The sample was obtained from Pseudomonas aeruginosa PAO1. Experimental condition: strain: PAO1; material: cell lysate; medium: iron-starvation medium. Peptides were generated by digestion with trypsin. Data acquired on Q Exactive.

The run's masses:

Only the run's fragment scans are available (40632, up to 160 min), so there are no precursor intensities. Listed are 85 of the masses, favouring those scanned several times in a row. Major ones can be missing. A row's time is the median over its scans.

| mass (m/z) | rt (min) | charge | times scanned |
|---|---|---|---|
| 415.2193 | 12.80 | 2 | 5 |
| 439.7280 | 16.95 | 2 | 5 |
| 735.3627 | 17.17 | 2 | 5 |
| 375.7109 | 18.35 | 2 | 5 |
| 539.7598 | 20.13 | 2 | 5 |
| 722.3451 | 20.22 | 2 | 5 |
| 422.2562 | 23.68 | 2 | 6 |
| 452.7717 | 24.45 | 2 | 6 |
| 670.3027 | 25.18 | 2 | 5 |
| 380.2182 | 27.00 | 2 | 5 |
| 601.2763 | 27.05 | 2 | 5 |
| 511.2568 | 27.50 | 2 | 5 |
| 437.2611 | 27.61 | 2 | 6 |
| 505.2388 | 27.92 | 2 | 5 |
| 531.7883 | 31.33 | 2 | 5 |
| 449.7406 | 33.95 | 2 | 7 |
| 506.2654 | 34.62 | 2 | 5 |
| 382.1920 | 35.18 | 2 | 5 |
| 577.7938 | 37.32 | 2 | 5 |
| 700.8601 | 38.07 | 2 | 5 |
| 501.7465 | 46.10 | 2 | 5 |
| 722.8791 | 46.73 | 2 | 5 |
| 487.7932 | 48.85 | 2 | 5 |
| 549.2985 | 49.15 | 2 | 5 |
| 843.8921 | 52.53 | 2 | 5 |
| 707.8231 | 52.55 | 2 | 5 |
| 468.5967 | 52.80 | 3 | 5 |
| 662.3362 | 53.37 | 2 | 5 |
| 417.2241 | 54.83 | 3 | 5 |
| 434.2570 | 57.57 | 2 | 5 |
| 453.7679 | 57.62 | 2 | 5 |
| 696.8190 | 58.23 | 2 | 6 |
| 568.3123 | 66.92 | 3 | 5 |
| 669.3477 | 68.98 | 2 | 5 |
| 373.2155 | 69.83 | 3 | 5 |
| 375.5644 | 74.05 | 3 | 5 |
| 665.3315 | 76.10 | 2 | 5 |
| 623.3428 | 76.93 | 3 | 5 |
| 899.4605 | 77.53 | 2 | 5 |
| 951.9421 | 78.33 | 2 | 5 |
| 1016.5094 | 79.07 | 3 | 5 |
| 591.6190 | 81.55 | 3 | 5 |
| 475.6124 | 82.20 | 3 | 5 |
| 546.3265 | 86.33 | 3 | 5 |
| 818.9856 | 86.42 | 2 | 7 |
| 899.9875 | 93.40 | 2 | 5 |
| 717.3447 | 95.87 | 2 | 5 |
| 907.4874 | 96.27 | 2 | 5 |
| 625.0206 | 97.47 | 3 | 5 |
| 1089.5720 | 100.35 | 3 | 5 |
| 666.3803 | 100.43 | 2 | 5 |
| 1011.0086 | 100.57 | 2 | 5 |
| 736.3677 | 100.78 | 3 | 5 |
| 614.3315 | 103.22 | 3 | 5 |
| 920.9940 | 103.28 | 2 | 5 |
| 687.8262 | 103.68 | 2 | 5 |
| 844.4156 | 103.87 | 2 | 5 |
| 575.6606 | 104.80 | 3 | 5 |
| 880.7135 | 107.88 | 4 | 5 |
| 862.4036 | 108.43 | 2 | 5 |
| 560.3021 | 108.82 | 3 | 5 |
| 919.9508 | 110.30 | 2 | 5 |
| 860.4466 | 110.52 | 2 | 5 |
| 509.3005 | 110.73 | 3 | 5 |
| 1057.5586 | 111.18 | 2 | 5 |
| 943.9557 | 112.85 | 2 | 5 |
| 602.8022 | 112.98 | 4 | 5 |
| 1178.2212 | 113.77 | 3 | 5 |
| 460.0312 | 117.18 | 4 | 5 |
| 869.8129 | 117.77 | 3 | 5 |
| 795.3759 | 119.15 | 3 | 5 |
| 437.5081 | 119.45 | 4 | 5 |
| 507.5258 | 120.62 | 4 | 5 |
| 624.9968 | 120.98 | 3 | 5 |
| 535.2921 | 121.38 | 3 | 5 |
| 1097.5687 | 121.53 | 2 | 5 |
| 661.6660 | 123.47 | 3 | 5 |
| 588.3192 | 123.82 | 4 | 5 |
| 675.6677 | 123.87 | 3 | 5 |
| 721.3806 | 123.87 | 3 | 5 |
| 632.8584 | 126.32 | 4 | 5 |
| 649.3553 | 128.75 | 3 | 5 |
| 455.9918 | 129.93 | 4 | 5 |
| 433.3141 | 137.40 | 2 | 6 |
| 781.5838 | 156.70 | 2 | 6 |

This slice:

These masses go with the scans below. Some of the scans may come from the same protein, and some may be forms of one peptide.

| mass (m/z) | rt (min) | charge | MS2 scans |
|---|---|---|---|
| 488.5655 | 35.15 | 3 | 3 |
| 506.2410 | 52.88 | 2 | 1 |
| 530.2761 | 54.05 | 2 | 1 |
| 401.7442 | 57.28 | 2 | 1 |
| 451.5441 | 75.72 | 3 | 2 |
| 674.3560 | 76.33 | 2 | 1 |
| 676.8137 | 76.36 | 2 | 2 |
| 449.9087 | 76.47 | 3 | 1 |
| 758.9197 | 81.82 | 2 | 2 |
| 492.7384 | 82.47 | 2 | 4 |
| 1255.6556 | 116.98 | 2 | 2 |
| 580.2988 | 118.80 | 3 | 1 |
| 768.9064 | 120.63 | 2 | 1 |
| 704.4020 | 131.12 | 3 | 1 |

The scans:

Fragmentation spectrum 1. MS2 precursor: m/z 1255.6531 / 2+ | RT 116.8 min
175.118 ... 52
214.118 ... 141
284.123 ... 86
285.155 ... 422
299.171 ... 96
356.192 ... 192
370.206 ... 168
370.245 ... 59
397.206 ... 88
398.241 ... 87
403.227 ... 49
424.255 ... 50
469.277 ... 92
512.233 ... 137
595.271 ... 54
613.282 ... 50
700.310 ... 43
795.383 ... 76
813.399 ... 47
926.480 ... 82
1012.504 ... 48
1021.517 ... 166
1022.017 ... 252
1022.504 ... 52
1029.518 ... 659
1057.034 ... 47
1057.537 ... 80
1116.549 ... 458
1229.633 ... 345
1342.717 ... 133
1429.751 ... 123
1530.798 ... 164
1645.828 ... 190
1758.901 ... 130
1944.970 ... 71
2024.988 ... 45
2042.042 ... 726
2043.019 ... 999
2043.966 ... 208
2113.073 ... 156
Likeliest peptide: VNAIAPGEIDTSILSPGTEEIVER 99%
Interpreted peaks: 175.118 is y1 +R; 403.227 is y3 +VE; 1029.518 is y9; 1116.549 is y10 +S; 1229.633 is y11 +L; 1342.717 is y12 +I; 1429.751 is y13 +S; 1530.798 is y14 +T; 1645.828 is y15 +D; 1758.901 is y16 +I; 1944.970 is y18 +GE; 1021.517 is y19++ +P; 2113.073 is y20 +A; 1057.034 is y20++; 214.118 is b2 +VN; 285.155 is b3 +A; 398.241 is b4 +I; 469.277 is b5 +A; 2024.988 is y19-NH3; 370.245 is a4; 284.123 is internal-PGE; 299.171 is internal-NAI; 370.206 is internal-NAIA; 397.206 is internal-PGEI; 512.233 is internal-PGEID; 613.282 is internal-PGEIDT; 1022.017 is y19++ M+1; 1057.537 is y20++ M+1

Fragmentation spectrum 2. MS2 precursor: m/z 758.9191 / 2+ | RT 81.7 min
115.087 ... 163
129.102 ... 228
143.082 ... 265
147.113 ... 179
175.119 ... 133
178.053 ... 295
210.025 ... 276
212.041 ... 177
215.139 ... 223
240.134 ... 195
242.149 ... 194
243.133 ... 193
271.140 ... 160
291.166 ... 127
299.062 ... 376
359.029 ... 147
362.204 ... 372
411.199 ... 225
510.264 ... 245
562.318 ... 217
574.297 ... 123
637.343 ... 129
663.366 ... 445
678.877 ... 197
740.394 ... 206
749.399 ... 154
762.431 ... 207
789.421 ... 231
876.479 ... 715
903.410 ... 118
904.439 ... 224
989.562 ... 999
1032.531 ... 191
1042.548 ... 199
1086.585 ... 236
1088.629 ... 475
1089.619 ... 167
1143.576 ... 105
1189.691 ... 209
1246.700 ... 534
Likeliest peptide: AAQGTVINVTSIAGSK 99%
Interpreted peaks: 147.113 is y1 +K; 291.166 is y3 +GS; 362.204 is y4 +A; 562.318 is y6 +SI; 663.366 is y7 +T; 762.431 is y8 +V; 876.479 is y9 +N; 989.562 is y10 +I; 1088.629 is y11 +V; 1246.700 is y13 +GT; 143.082 is b2 +AA; 271.140 is b3 +Q; 1042.548 is b11; 129.102 is y1-H2O; 678.877 is y14-H2O++; 411.199 is b5-H2O; 510.264 is b6-H2O; 115.087 is a2; 242.149 is internal-IAG

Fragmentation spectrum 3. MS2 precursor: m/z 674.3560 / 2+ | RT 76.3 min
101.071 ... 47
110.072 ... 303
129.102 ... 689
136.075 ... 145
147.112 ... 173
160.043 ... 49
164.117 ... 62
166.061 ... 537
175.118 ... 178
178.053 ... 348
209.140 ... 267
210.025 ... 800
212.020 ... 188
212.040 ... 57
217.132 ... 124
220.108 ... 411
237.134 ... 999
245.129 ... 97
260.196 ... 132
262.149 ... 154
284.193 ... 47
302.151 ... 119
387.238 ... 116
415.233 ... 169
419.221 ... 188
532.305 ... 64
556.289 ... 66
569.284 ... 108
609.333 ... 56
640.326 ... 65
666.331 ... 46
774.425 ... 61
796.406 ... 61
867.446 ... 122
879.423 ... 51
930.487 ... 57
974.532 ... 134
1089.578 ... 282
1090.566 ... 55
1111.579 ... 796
Likeliest peptide: VHPFAGVAYATSK 99%
Interpreted peaks: 147.112 is y1 +K; 569.284 is y5; 640.326 is y6 +A; 796.406 is y8 +GV; 867.446 is y9 +A; 1111.579 is y11 +PF; 556.289 is y11++; 237.134 is b2 +VH; 129.102 is y1-H2O; 209.140 is a2; 110.072 is immonium H; 136.075 is immonium Y

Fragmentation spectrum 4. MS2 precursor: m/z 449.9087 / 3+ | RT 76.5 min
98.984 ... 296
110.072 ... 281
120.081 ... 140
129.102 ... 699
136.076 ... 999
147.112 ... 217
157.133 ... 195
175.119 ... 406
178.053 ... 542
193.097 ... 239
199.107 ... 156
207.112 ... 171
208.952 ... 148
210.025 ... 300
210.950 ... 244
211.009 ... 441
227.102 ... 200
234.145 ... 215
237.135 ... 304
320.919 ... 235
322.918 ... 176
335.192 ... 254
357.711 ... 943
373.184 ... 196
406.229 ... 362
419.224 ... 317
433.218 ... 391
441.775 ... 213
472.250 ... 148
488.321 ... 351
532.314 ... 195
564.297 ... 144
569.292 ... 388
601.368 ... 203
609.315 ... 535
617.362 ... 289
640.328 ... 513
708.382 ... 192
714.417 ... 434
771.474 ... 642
The same neutral mass as scan 3, in a different charge state and at about the same time. The peaks in common include that scan's b2, y1, y5 and y6.
Likeliest peptide: VHPFAGVAYATSK 99%
Interpreted peaks: 147.112 is y1 +K; 234.145 is y2 +S; 335.192 is y3 +T; 406.229 is y4 +A; 569.292 is y5 +Y; 640.328 is y6 +A; 237.135 is b2 +VH; 609.315 is b6; 708.382 is b7 +V; 129.102 is y1-H2O; 373.184 is internal-PFAG; 110.072 is immonium H; 120.081 is immonium F; 136.076 is immonium Y

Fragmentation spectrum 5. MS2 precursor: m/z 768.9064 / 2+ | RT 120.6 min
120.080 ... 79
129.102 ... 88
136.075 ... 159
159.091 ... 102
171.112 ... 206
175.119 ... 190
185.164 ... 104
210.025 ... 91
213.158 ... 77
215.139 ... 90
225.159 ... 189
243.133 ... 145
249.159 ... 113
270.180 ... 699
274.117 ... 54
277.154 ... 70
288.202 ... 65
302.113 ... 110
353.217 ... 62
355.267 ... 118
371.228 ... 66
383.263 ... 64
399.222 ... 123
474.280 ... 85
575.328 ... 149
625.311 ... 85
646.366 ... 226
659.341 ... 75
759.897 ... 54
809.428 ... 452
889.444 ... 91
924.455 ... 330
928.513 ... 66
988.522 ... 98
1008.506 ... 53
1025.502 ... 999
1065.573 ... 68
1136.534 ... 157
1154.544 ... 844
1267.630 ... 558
Likeliest peptide: LGVLETDYATWLR 99%
Interpreted peaks: 175.119 is y1 +R; 288.202 is y2 +L; 474.280 is y3 +W; 575.328 is y4 +T; 646.366 is y5 +A; 809.428 is y6 +Y; 924.455 is y7 +D; 1025.502 is y8 +T; 1154.544 is y9 +E; 1267.630 is y10 +L; 171.112 is b2 +LG; 270.180 is b3 +V; 383.263 is b4 +L; 1136.534 is y9-H2O; 625.311 is y10-H2O++; 355.267 is a4; 759.897 is precursor-H2O++; 185.164 is internal-VL-CO; 213.158 is internal-VL; 215.139 is internal-LE-CO; 243.133 is internal-LE; 399.222 is internal-GVLE; 136.075 is immonium Y; 159.091 is immonium W

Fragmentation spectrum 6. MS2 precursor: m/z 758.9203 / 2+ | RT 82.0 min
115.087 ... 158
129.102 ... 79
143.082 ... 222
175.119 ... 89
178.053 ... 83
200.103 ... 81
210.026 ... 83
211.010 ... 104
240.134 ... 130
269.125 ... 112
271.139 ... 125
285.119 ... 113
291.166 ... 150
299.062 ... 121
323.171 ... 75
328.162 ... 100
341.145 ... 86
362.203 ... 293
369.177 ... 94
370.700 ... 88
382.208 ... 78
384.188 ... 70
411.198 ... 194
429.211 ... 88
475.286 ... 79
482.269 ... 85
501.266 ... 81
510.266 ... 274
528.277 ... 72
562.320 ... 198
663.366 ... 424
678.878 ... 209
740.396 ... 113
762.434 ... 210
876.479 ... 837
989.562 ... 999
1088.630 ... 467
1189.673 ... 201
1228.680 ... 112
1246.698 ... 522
The same precursor as scan 2 and at about the same time. Recurring here: scan 2's y4, y6, y7, y8, y9, y10, y11 and y13.
Likeliest peptide: AAQGTVINVTSIAGSK 99%
Interpreted peaks: 291.166 is y3 +GSK; 362.203 is y4 +A; 475.286 is y5 +I; 562.320 is y6 +S; 663.366 is y7 +T; 762.434 is y8 +V; 876.479 is y9 +N; 989.562 is y10 +I; 1088.630 is y11 +V; 1189.673 is y12 +T; 1246.698 is y13 +G; 143.082 is b2 +AA; 271.139 is b3 +Q; 328.162 is b4 +G; 429.211 is b5 +T; 528.277 is b6 +V; 129.102 is y1-H2O; 1228.680 is y13-H2O; 678.878 is y14-H2O++; 411.198 is b5-H2O; 510.266 is b6-H2O; 115.087 is a2; 200.103 is internal-AQ

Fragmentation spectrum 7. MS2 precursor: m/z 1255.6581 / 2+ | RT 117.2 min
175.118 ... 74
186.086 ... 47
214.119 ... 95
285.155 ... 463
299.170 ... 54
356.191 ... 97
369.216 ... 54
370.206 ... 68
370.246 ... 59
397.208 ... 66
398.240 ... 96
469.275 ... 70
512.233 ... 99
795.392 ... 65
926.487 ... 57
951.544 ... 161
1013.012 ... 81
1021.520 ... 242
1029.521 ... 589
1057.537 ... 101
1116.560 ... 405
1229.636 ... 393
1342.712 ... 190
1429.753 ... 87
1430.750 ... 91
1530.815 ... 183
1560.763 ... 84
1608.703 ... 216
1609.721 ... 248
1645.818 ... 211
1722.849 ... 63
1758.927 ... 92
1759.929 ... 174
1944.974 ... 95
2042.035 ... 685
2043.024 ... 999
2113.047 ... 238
The same precursor as scan 1 and at about the same time. Shared peaks include that scan's y12, y13, y14, y15, y16, y18, y19++ and y20.
Likeliest peptide: VNAIAPGEIDTSILSPGTEEIVER 99%
Interpreted peaks: 175.118 is y1 +R; 1029.521 is y9; 1116.560 is y10 +S; 1229.636 is y11 +L; 1342.712 is y12 +I; 1429.753 is y13 +S; 1530.815 is y14 +T; 1645.818 is y15 +D; 1758.927 is y16 +I; 1944.974 is y18 +GE; 2042.035 is y19 +P; 1021.520 is y19++; 2113.047 is y20 +A; 214.119 is b2 +VN; 285.155 is b3 +A; 398.240 is b4 +I; 469.275 is b5 +A; 1013.012 is y19-NH3++; 370.246 is a4; 186.086 is internal-NA; 299.170 is internal-NAI; 370.206 is internal-NAIA; 397.208 is internal-PGEI; 512.233 is internal-PGEID; 1430.750 is y13 M+1; 1759.929 is y16 M+1; 2043.024 is y19 M+1

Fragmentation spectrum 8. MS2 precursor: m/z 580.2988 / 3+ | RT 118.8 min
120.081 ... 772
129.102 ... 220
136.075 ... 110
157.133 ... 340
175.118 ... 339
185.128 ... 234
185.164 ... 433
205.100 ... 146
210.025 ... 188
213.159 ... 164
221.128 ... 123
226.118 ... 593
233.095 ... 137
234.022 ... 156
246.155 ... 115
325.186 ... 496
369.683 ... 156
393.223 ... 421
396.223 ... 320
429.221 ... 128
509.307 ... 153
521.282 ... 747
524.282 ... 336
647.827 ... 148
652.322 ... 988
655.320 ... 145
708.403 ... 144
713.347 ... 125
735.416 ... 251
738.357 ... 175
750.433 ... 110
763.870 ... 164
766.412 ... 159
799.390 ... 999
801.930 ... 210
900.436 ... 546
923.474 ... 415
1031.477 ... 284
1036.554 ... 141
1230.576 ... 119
Likeliest peptide: VLTMEELGMGEVFKR 95%
Interpreted peaks: 175.118 is y1 +R; 735.416 is y6; 923.474 is y8 +GM; 1036.554 is y9 +L; 647.827 is y11++ +EE; 713.347 is y12++ +M; 763.870 is y13++ +T; 213.159 is b2 +VL; 185.164 is a2; 120.081 is immonium F
Probable co-eluting peptide: LAPQVAQMTFMQFAR (3+, m/z 580.30): 185.128 is b2; 246.155 is y2; 393.223 is y3; 509.307 is b5; 521.282 is y4; 652.322 is y5; 708.403 is b7; 799.390 is y6; 900.436 is y7; 1031.477 is y8; 1230.576 is y10

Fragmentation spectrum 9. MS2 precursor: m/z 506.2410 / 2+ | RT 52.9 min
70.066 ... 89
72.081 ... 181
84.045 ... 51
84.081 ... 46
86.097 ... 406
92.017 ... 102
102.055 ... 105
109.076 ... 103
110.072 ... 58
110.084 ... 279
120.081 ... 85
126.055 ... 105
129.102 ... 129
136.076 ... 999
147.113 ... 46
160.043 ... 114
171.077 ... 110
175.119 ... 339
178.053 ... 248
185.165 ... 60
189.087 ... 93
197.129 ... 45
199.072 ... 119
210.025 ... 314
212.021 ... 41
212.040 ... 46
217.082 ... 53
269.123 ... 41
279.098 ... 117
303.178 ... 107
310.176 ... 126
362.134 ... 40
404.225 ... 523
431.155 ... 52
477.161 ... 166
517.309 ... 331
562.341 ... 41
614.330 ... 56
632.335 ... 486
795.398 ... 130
Likeliest peptide: ESYDLTQR 99%
Interpreted peaks: 175.119 is y1 +R; 303.178 is y2 +Q; 404.225 is y3 +T; 517.309 is y4 +L; 632.335 is y5 +D; 795.398 is y6 +Y; 217.082 is b2 +ES; 614.330 is y5-H2O; 199.072 is b2-H2O; 362.134 is b3-H2O; 477.161 is b4-H2O; 102.055 is a1; 189.087 is a2; 279.098 is internal-YD; 84.045 is immonium E-H2O; 86.097 is immonium L/I; 136.076 is immonium Y

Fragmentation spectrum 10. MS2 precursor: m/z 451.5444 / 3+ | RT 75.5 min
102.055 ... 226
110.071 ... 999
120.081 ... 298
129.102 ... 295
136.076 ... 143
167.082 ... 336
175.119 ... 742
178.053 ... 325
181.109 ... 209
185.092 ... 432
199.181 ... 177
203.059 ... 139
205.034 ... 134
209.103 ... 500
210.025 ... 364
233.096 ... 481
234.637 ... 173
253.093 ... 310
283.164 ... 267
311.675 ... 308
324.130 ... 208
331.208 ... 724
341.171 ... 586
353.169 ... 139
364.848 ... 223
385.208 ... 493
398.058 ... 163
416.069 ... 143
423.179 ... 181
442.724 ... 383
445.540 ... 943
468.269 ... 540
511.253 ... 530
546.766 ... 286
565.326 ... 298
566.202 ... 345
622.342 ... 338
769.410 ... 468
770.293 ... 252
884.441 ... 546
Likeliest peptide: EMAHDFGPHGVR 99%
Interpreted peaks: 175.119 is y1 +R; 331.208 is y3 +GV; 468.269 is y4 +H; 234.637 is y4++; 565.326 is y5 +P; 283.164 is y5++; 622.342 is y6 +G; 311.675 is y6++; 769.410 is y7 +F; 385.208 is y7++; 884.441 is y8 +D; 442.724 is y8++; 511.253 is y9++ +H; 341.171 is y9+++; 546.766 is y10++ +A; 364.848 is y10+++; 566.202 is b5-H2O; 770.293 is b7-H2O; 102.055 is a1; 233.096 is a2; 445.540 is precursor-H2O+++; 181.109 is internal-AH-CO; 209.103 is internal-AH; 253.093 is internal-HD; 324.130 is internal-AHD; 110.071 is immonium H; 120.081 is immonium F

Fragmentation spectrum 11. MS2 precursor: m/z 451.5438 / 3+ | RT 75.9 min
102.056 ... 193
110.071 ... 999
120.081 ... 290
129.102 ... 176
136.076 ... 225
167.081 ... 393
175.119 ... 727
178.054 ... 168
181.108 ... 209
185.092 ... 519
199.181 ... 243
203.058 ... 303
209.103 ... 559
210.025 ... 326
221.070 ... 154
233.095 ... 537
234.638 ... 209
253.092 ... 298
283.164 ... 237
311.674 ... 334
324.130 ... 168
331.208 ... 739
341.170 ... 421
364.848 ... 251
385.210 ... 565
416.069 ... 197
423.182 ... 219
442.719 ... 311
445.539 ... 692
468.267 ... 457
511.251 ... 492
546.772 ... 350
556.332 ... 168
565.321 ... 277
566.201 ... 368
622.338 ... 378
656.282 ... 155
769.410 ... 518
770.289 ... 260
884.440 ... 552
The same precursor as scan 10 and at about the same time. Recurring here: scan 10's y7, y7++, y8, y8++, y9++, y9+++, y10++ and y10+++.
Likeliest peptide: EMAHDFGPHGVR 99%
Interpreted peaks: 175.119 is y1 +R; 331.208 is y3 +GV; 468.267 is y4 +H; 234.638 is y4++; 565.321 is y5 +P; 283.164 is y5++; 622.338 is y6 +G; 311.674 is y6++; 769.410 is y7 +F; 385.210 is y7++; 884.440 is y8 +D; 442.719 is y8++; 511.251 is y9++ +H; 341.170 is y9+++; 546.772 is y10++ +A; 364.848 is y10+++; 566.201 is b5-H2O; 770.289 is b7-H2O; 102.056 is a1; 233.095 is a2; 445.539 is precursor-H2O+++; 181.108 is internal-AH-CO; 209.103 is internal-AH; 253.092 is internal-HD; 324.130 is internal-AHD; 110.071 is immonium H; 120.081 is immonium F

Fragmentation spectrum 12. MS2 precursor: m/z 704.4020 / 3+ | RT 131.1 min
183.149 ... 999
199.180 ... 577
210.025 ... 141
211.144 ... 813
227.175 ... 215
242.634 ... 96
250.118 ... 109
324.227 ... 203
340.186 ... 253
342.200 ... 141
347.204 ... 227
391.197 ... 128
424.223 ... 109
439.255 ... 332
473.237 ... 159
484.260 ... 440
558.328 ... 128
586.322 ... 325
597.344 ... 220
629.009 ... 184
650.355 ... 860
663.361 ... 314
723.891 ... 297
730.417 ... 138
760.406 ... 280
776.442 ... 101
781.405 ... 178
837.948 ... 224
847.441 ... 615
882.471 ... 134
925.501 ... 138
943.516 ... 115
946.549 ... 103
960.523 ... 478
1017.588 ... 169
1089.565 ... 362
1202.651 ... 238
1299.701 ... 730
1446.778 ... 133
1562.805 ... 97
Likeliest peptide: LLPLLDFPLELSYLHATR 99%
Interpreted peaks: 347.204 is y3 +ATR; 484.260 is y4 +H; 242.634 is y4++; 597.344 is y5 +L; 760.406 is y6 +Y; 847.441 is y7 +S; 424.223 is y7++; 960.523 is y8 +L; 1089.565 is y9 +E; 1202.651 is y10 +L; 1299.701 is y11 +P; 650.355 is y11++; 1446.778 is y12 +F; 723.891 is y12++; 781.405 is y13++ +D; 837.948 is y14++ +L; 629.009 is y16+++ +PL; 227.175 is b2 +LL; 324.227 is b3 +P; 199.180 is a2; 183.149 is internal-LP-CO; 211.144 is internal-LP; 340.186 is internal-PLE; 342.200 is internal-LLD; 439.255 is internal-PLLD; 473.237 is internal-LDFP; 586.322 is internal-PLLDF

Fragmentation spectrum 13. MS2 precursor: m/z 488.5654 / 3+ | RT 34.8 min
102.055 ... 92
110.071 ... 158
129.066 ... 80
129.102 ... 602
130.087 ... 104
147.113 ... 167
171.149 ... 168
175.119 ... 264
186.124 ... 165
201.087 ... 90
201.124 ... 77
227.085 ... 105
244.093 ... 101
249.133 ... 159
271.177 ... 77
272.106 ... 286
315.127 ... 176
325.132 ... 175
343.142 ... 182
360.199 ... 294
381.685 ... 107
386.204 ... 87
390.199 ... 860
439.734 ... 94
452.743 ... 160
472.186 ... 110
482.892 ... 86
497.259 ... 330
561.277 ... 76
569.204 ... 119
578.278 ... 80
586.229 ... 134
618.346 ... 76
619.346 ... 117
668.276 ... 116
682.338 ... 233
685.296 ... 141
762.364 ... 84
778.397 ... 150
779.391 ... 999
Likeliest peptide: none found

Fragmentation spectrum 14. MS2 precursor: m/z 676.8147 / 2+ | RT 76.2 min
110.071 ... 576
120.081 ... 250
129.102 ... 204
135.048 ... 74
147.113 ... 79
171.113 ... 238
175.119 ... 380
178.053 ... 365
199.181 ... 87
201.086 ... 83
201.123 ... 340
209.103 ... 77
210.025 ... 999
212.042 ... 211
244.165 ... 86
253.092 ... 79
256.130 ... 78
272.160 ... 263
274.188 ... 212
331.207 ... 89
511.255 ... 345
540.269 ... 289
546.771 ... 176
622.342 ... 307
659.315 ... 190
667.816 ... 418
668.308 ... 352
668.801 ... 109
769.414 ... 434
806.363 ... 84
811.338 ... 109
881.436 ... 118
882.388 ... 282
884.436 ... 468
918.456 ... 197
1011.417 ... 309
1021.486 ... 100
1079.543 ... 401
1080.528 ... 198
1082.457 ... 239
The same neutral mass as scan 10, in a different charge state. Shared peaks include that scan's y1, y3, y6, y7, y8, y9++ and y10++.
Likeliest peptide: EMAHDFGPHGVR 99%
Interpreted peaks: 175.119 is y1 +R; 274.188 is y2 +V; 331.207 is y3 +G; 622.342 is y6 +GPH; 769.414 is y7 +F; 884.436 is y8 +D; 1021.486 is y9 +H; 511.255 is y9++; 546.771 is y10++ +A; 667.816 is precursor-H2O++; 668.308 is precursor-NH3++; 209.103 is internal-AH; 253.092 is internal-HD; 110.071 is immonium H; 120.081 is immonium F

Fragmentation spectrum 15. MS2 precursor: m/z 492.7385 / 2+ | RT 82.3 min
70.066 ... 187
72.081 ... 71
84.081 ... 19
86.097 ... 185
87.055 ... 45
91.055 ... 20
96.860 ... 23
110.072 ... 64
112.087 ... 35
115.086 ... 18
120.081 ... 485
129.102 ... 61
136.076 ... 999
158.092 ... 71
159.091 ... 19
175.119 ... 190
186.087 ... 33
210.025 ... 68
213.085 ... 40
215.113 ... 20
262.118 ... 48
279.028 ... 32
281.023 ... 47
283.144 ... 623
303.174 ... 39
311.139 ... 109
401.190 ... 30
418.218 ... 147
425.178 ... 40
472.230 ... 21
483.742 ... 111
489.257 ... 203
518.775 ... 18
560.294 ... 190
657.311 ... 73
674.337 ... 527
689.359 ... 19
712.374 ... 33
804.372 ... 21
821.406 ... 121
Likeliest peptide: YFNAAGWR 99%
Interpreted peaks: 175.119 is y1 +R; 418.218 is y3 +GW; 489.257 is y4 +A; 560.294 is y5 +A; 674.337 is y6 +N; 821.406 is y7 +F; 311.139 is b2 +YF; 425.178 is b3 +N; 158.092 is y1-NH3; 401.190 is y3-NH3; 472.230 is y4-NH3; 657.311 is y6-NH3; 804.372 is y7-NH3; 283.144 is a2; 186.087 is internal-NA; 262.118 is internal-FN; 87.055 is immonium N; 112.087 is immonium R-NH3; 120.081 is immonium F; 136.076 is immonium Y; 159.091 is immonium W

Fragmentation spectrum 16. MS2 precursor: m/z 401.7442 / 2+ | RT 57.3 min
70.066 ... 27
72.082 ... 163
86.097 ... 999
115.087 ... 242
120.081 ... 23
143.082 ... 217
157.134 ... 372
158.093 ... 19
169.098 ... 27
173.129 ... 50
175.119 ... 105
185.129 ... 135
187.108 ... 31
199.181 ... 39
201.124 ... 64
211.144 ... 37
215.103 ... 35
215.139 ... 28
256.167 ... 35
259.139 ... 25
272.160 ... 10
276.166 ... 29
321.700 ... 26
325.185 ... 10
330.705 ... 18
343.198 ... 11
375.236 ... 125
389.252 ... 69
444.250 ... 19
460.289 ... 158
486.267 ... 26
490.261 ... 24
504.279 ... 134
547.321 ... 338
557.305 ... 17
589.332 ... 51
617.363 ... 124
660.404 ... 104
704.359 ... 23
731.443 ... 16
Likeliest peptide: AALSALTR 99%
Interpreted peaks: 175.119 is y1 +R; 276.166 is y2 +T; 389.252 is y3 +L; 460.289 is y4 +A; 547.321 is y5 +S; 660.404 is y6 +L; 330.705 is y6++; 731.443 is y7 +A; 143.082 is b2 +AA; 256.167 is b3 +L; 343.198 is b4 +S; 158.093 is y1-NH3; 259.139 is y2-NH3; 321.700 is y6-H2O++; 325.185 is b4-H2O; 115.087 is a2; 157.134 is internal-AL-CO; 173.129 is internal-LS-CO; 185.129 is internal-AL; 201.124 is internal-LS; 215.139 is internal-LT; 272.160 is internal-ALS; 86.097 is immonium L/I
Probable co-eluting peptide: VDVDSLR (2+, m/z 402.22): 215.103 is b2; 375.236 is y3; 490.261 is y4; 589.332 is y5; 704.359 is y6

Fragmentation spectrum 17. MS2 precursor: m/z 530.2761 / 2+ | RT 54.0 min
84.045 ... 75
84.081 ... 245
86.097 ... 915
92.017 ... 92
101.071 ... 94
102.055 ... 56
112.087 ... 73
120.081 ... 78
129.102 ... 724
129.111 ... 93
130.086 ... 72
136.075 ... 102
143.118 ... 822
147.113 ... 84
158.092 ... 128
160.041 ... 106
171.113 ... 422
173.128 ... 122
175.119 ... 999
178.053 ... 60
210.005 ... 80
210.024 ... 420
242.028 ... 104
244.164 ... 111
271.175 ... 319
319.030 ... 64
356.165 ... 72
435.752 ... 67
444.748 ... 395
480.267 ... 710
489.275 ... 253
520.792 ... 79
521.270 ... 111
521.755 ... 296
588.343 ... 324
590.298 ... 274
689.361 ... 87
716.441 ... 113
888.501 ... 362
Likeliest peptide: no reliable match

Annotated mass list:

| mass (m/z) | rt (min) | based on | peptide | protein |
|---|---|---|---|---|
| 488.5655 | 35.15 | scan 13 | unassigned | - |
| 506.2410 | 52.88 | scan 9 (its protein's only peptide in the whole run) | ESYDLTQR | tla3 (rests on one peptide) |
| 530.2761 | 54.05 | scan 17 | unassigned | - |
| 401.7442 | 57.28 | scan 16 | AALSALTR | Probable short-chain dehydrogenase (Q9HU34) |
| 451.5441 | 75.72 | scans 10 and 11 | EMAHDFGPHGVR | Probable short-chain dehydrogenase (Q9HU34) |
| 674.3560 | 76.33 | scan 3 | VHPFAGVAYATSK | Probable short-chain dehydrogenase (Q9HU34) |
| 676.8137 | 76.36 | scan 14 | EMAHDFGPHGVR | Probable short-chain dehydrogenase (Q9HU34) |
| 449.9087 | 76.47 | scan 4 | VHPFAGVAYATSK | Probable short-chain dehydrogenase (Q9HU34) |
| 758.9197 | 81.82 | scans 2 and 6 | AAQGTVINVTSIAGSK | Probable short-chain dehydrogenase (Q9HU34) |
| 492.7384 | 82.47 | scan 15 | YFNAAGWR | Probable short-chain dehydrogenase (Q9HU34) |
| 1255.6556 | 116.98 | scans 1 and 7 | VNAIAPGEIDTSILSPGTEEIVER | Probable short-chain dehydrogenase (Q9HU34) |
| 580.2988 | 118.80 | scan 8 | VLTMEELGMGEVFKR | pilT |
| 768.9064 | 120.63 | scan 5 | LGVLETDYATWLR | Probable short-chain dehydrogenase (Q9HU34) |
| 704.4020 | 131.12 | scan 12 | LLPLLDFPLELSYLHATR | Probable purine/pyrimidine phosphoribosyl transferase (Q9HVE7) |

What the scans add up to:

- Scans 1, 2, 3, 4, 5, 6, 7, 10, 11, 14, 15 and 16: 7 peptides of Probable short-chain dehydrogenase (PA5150, Q9HU34). These scans cover residues 23-30, 98-110 and 132-204 of its 245 residues.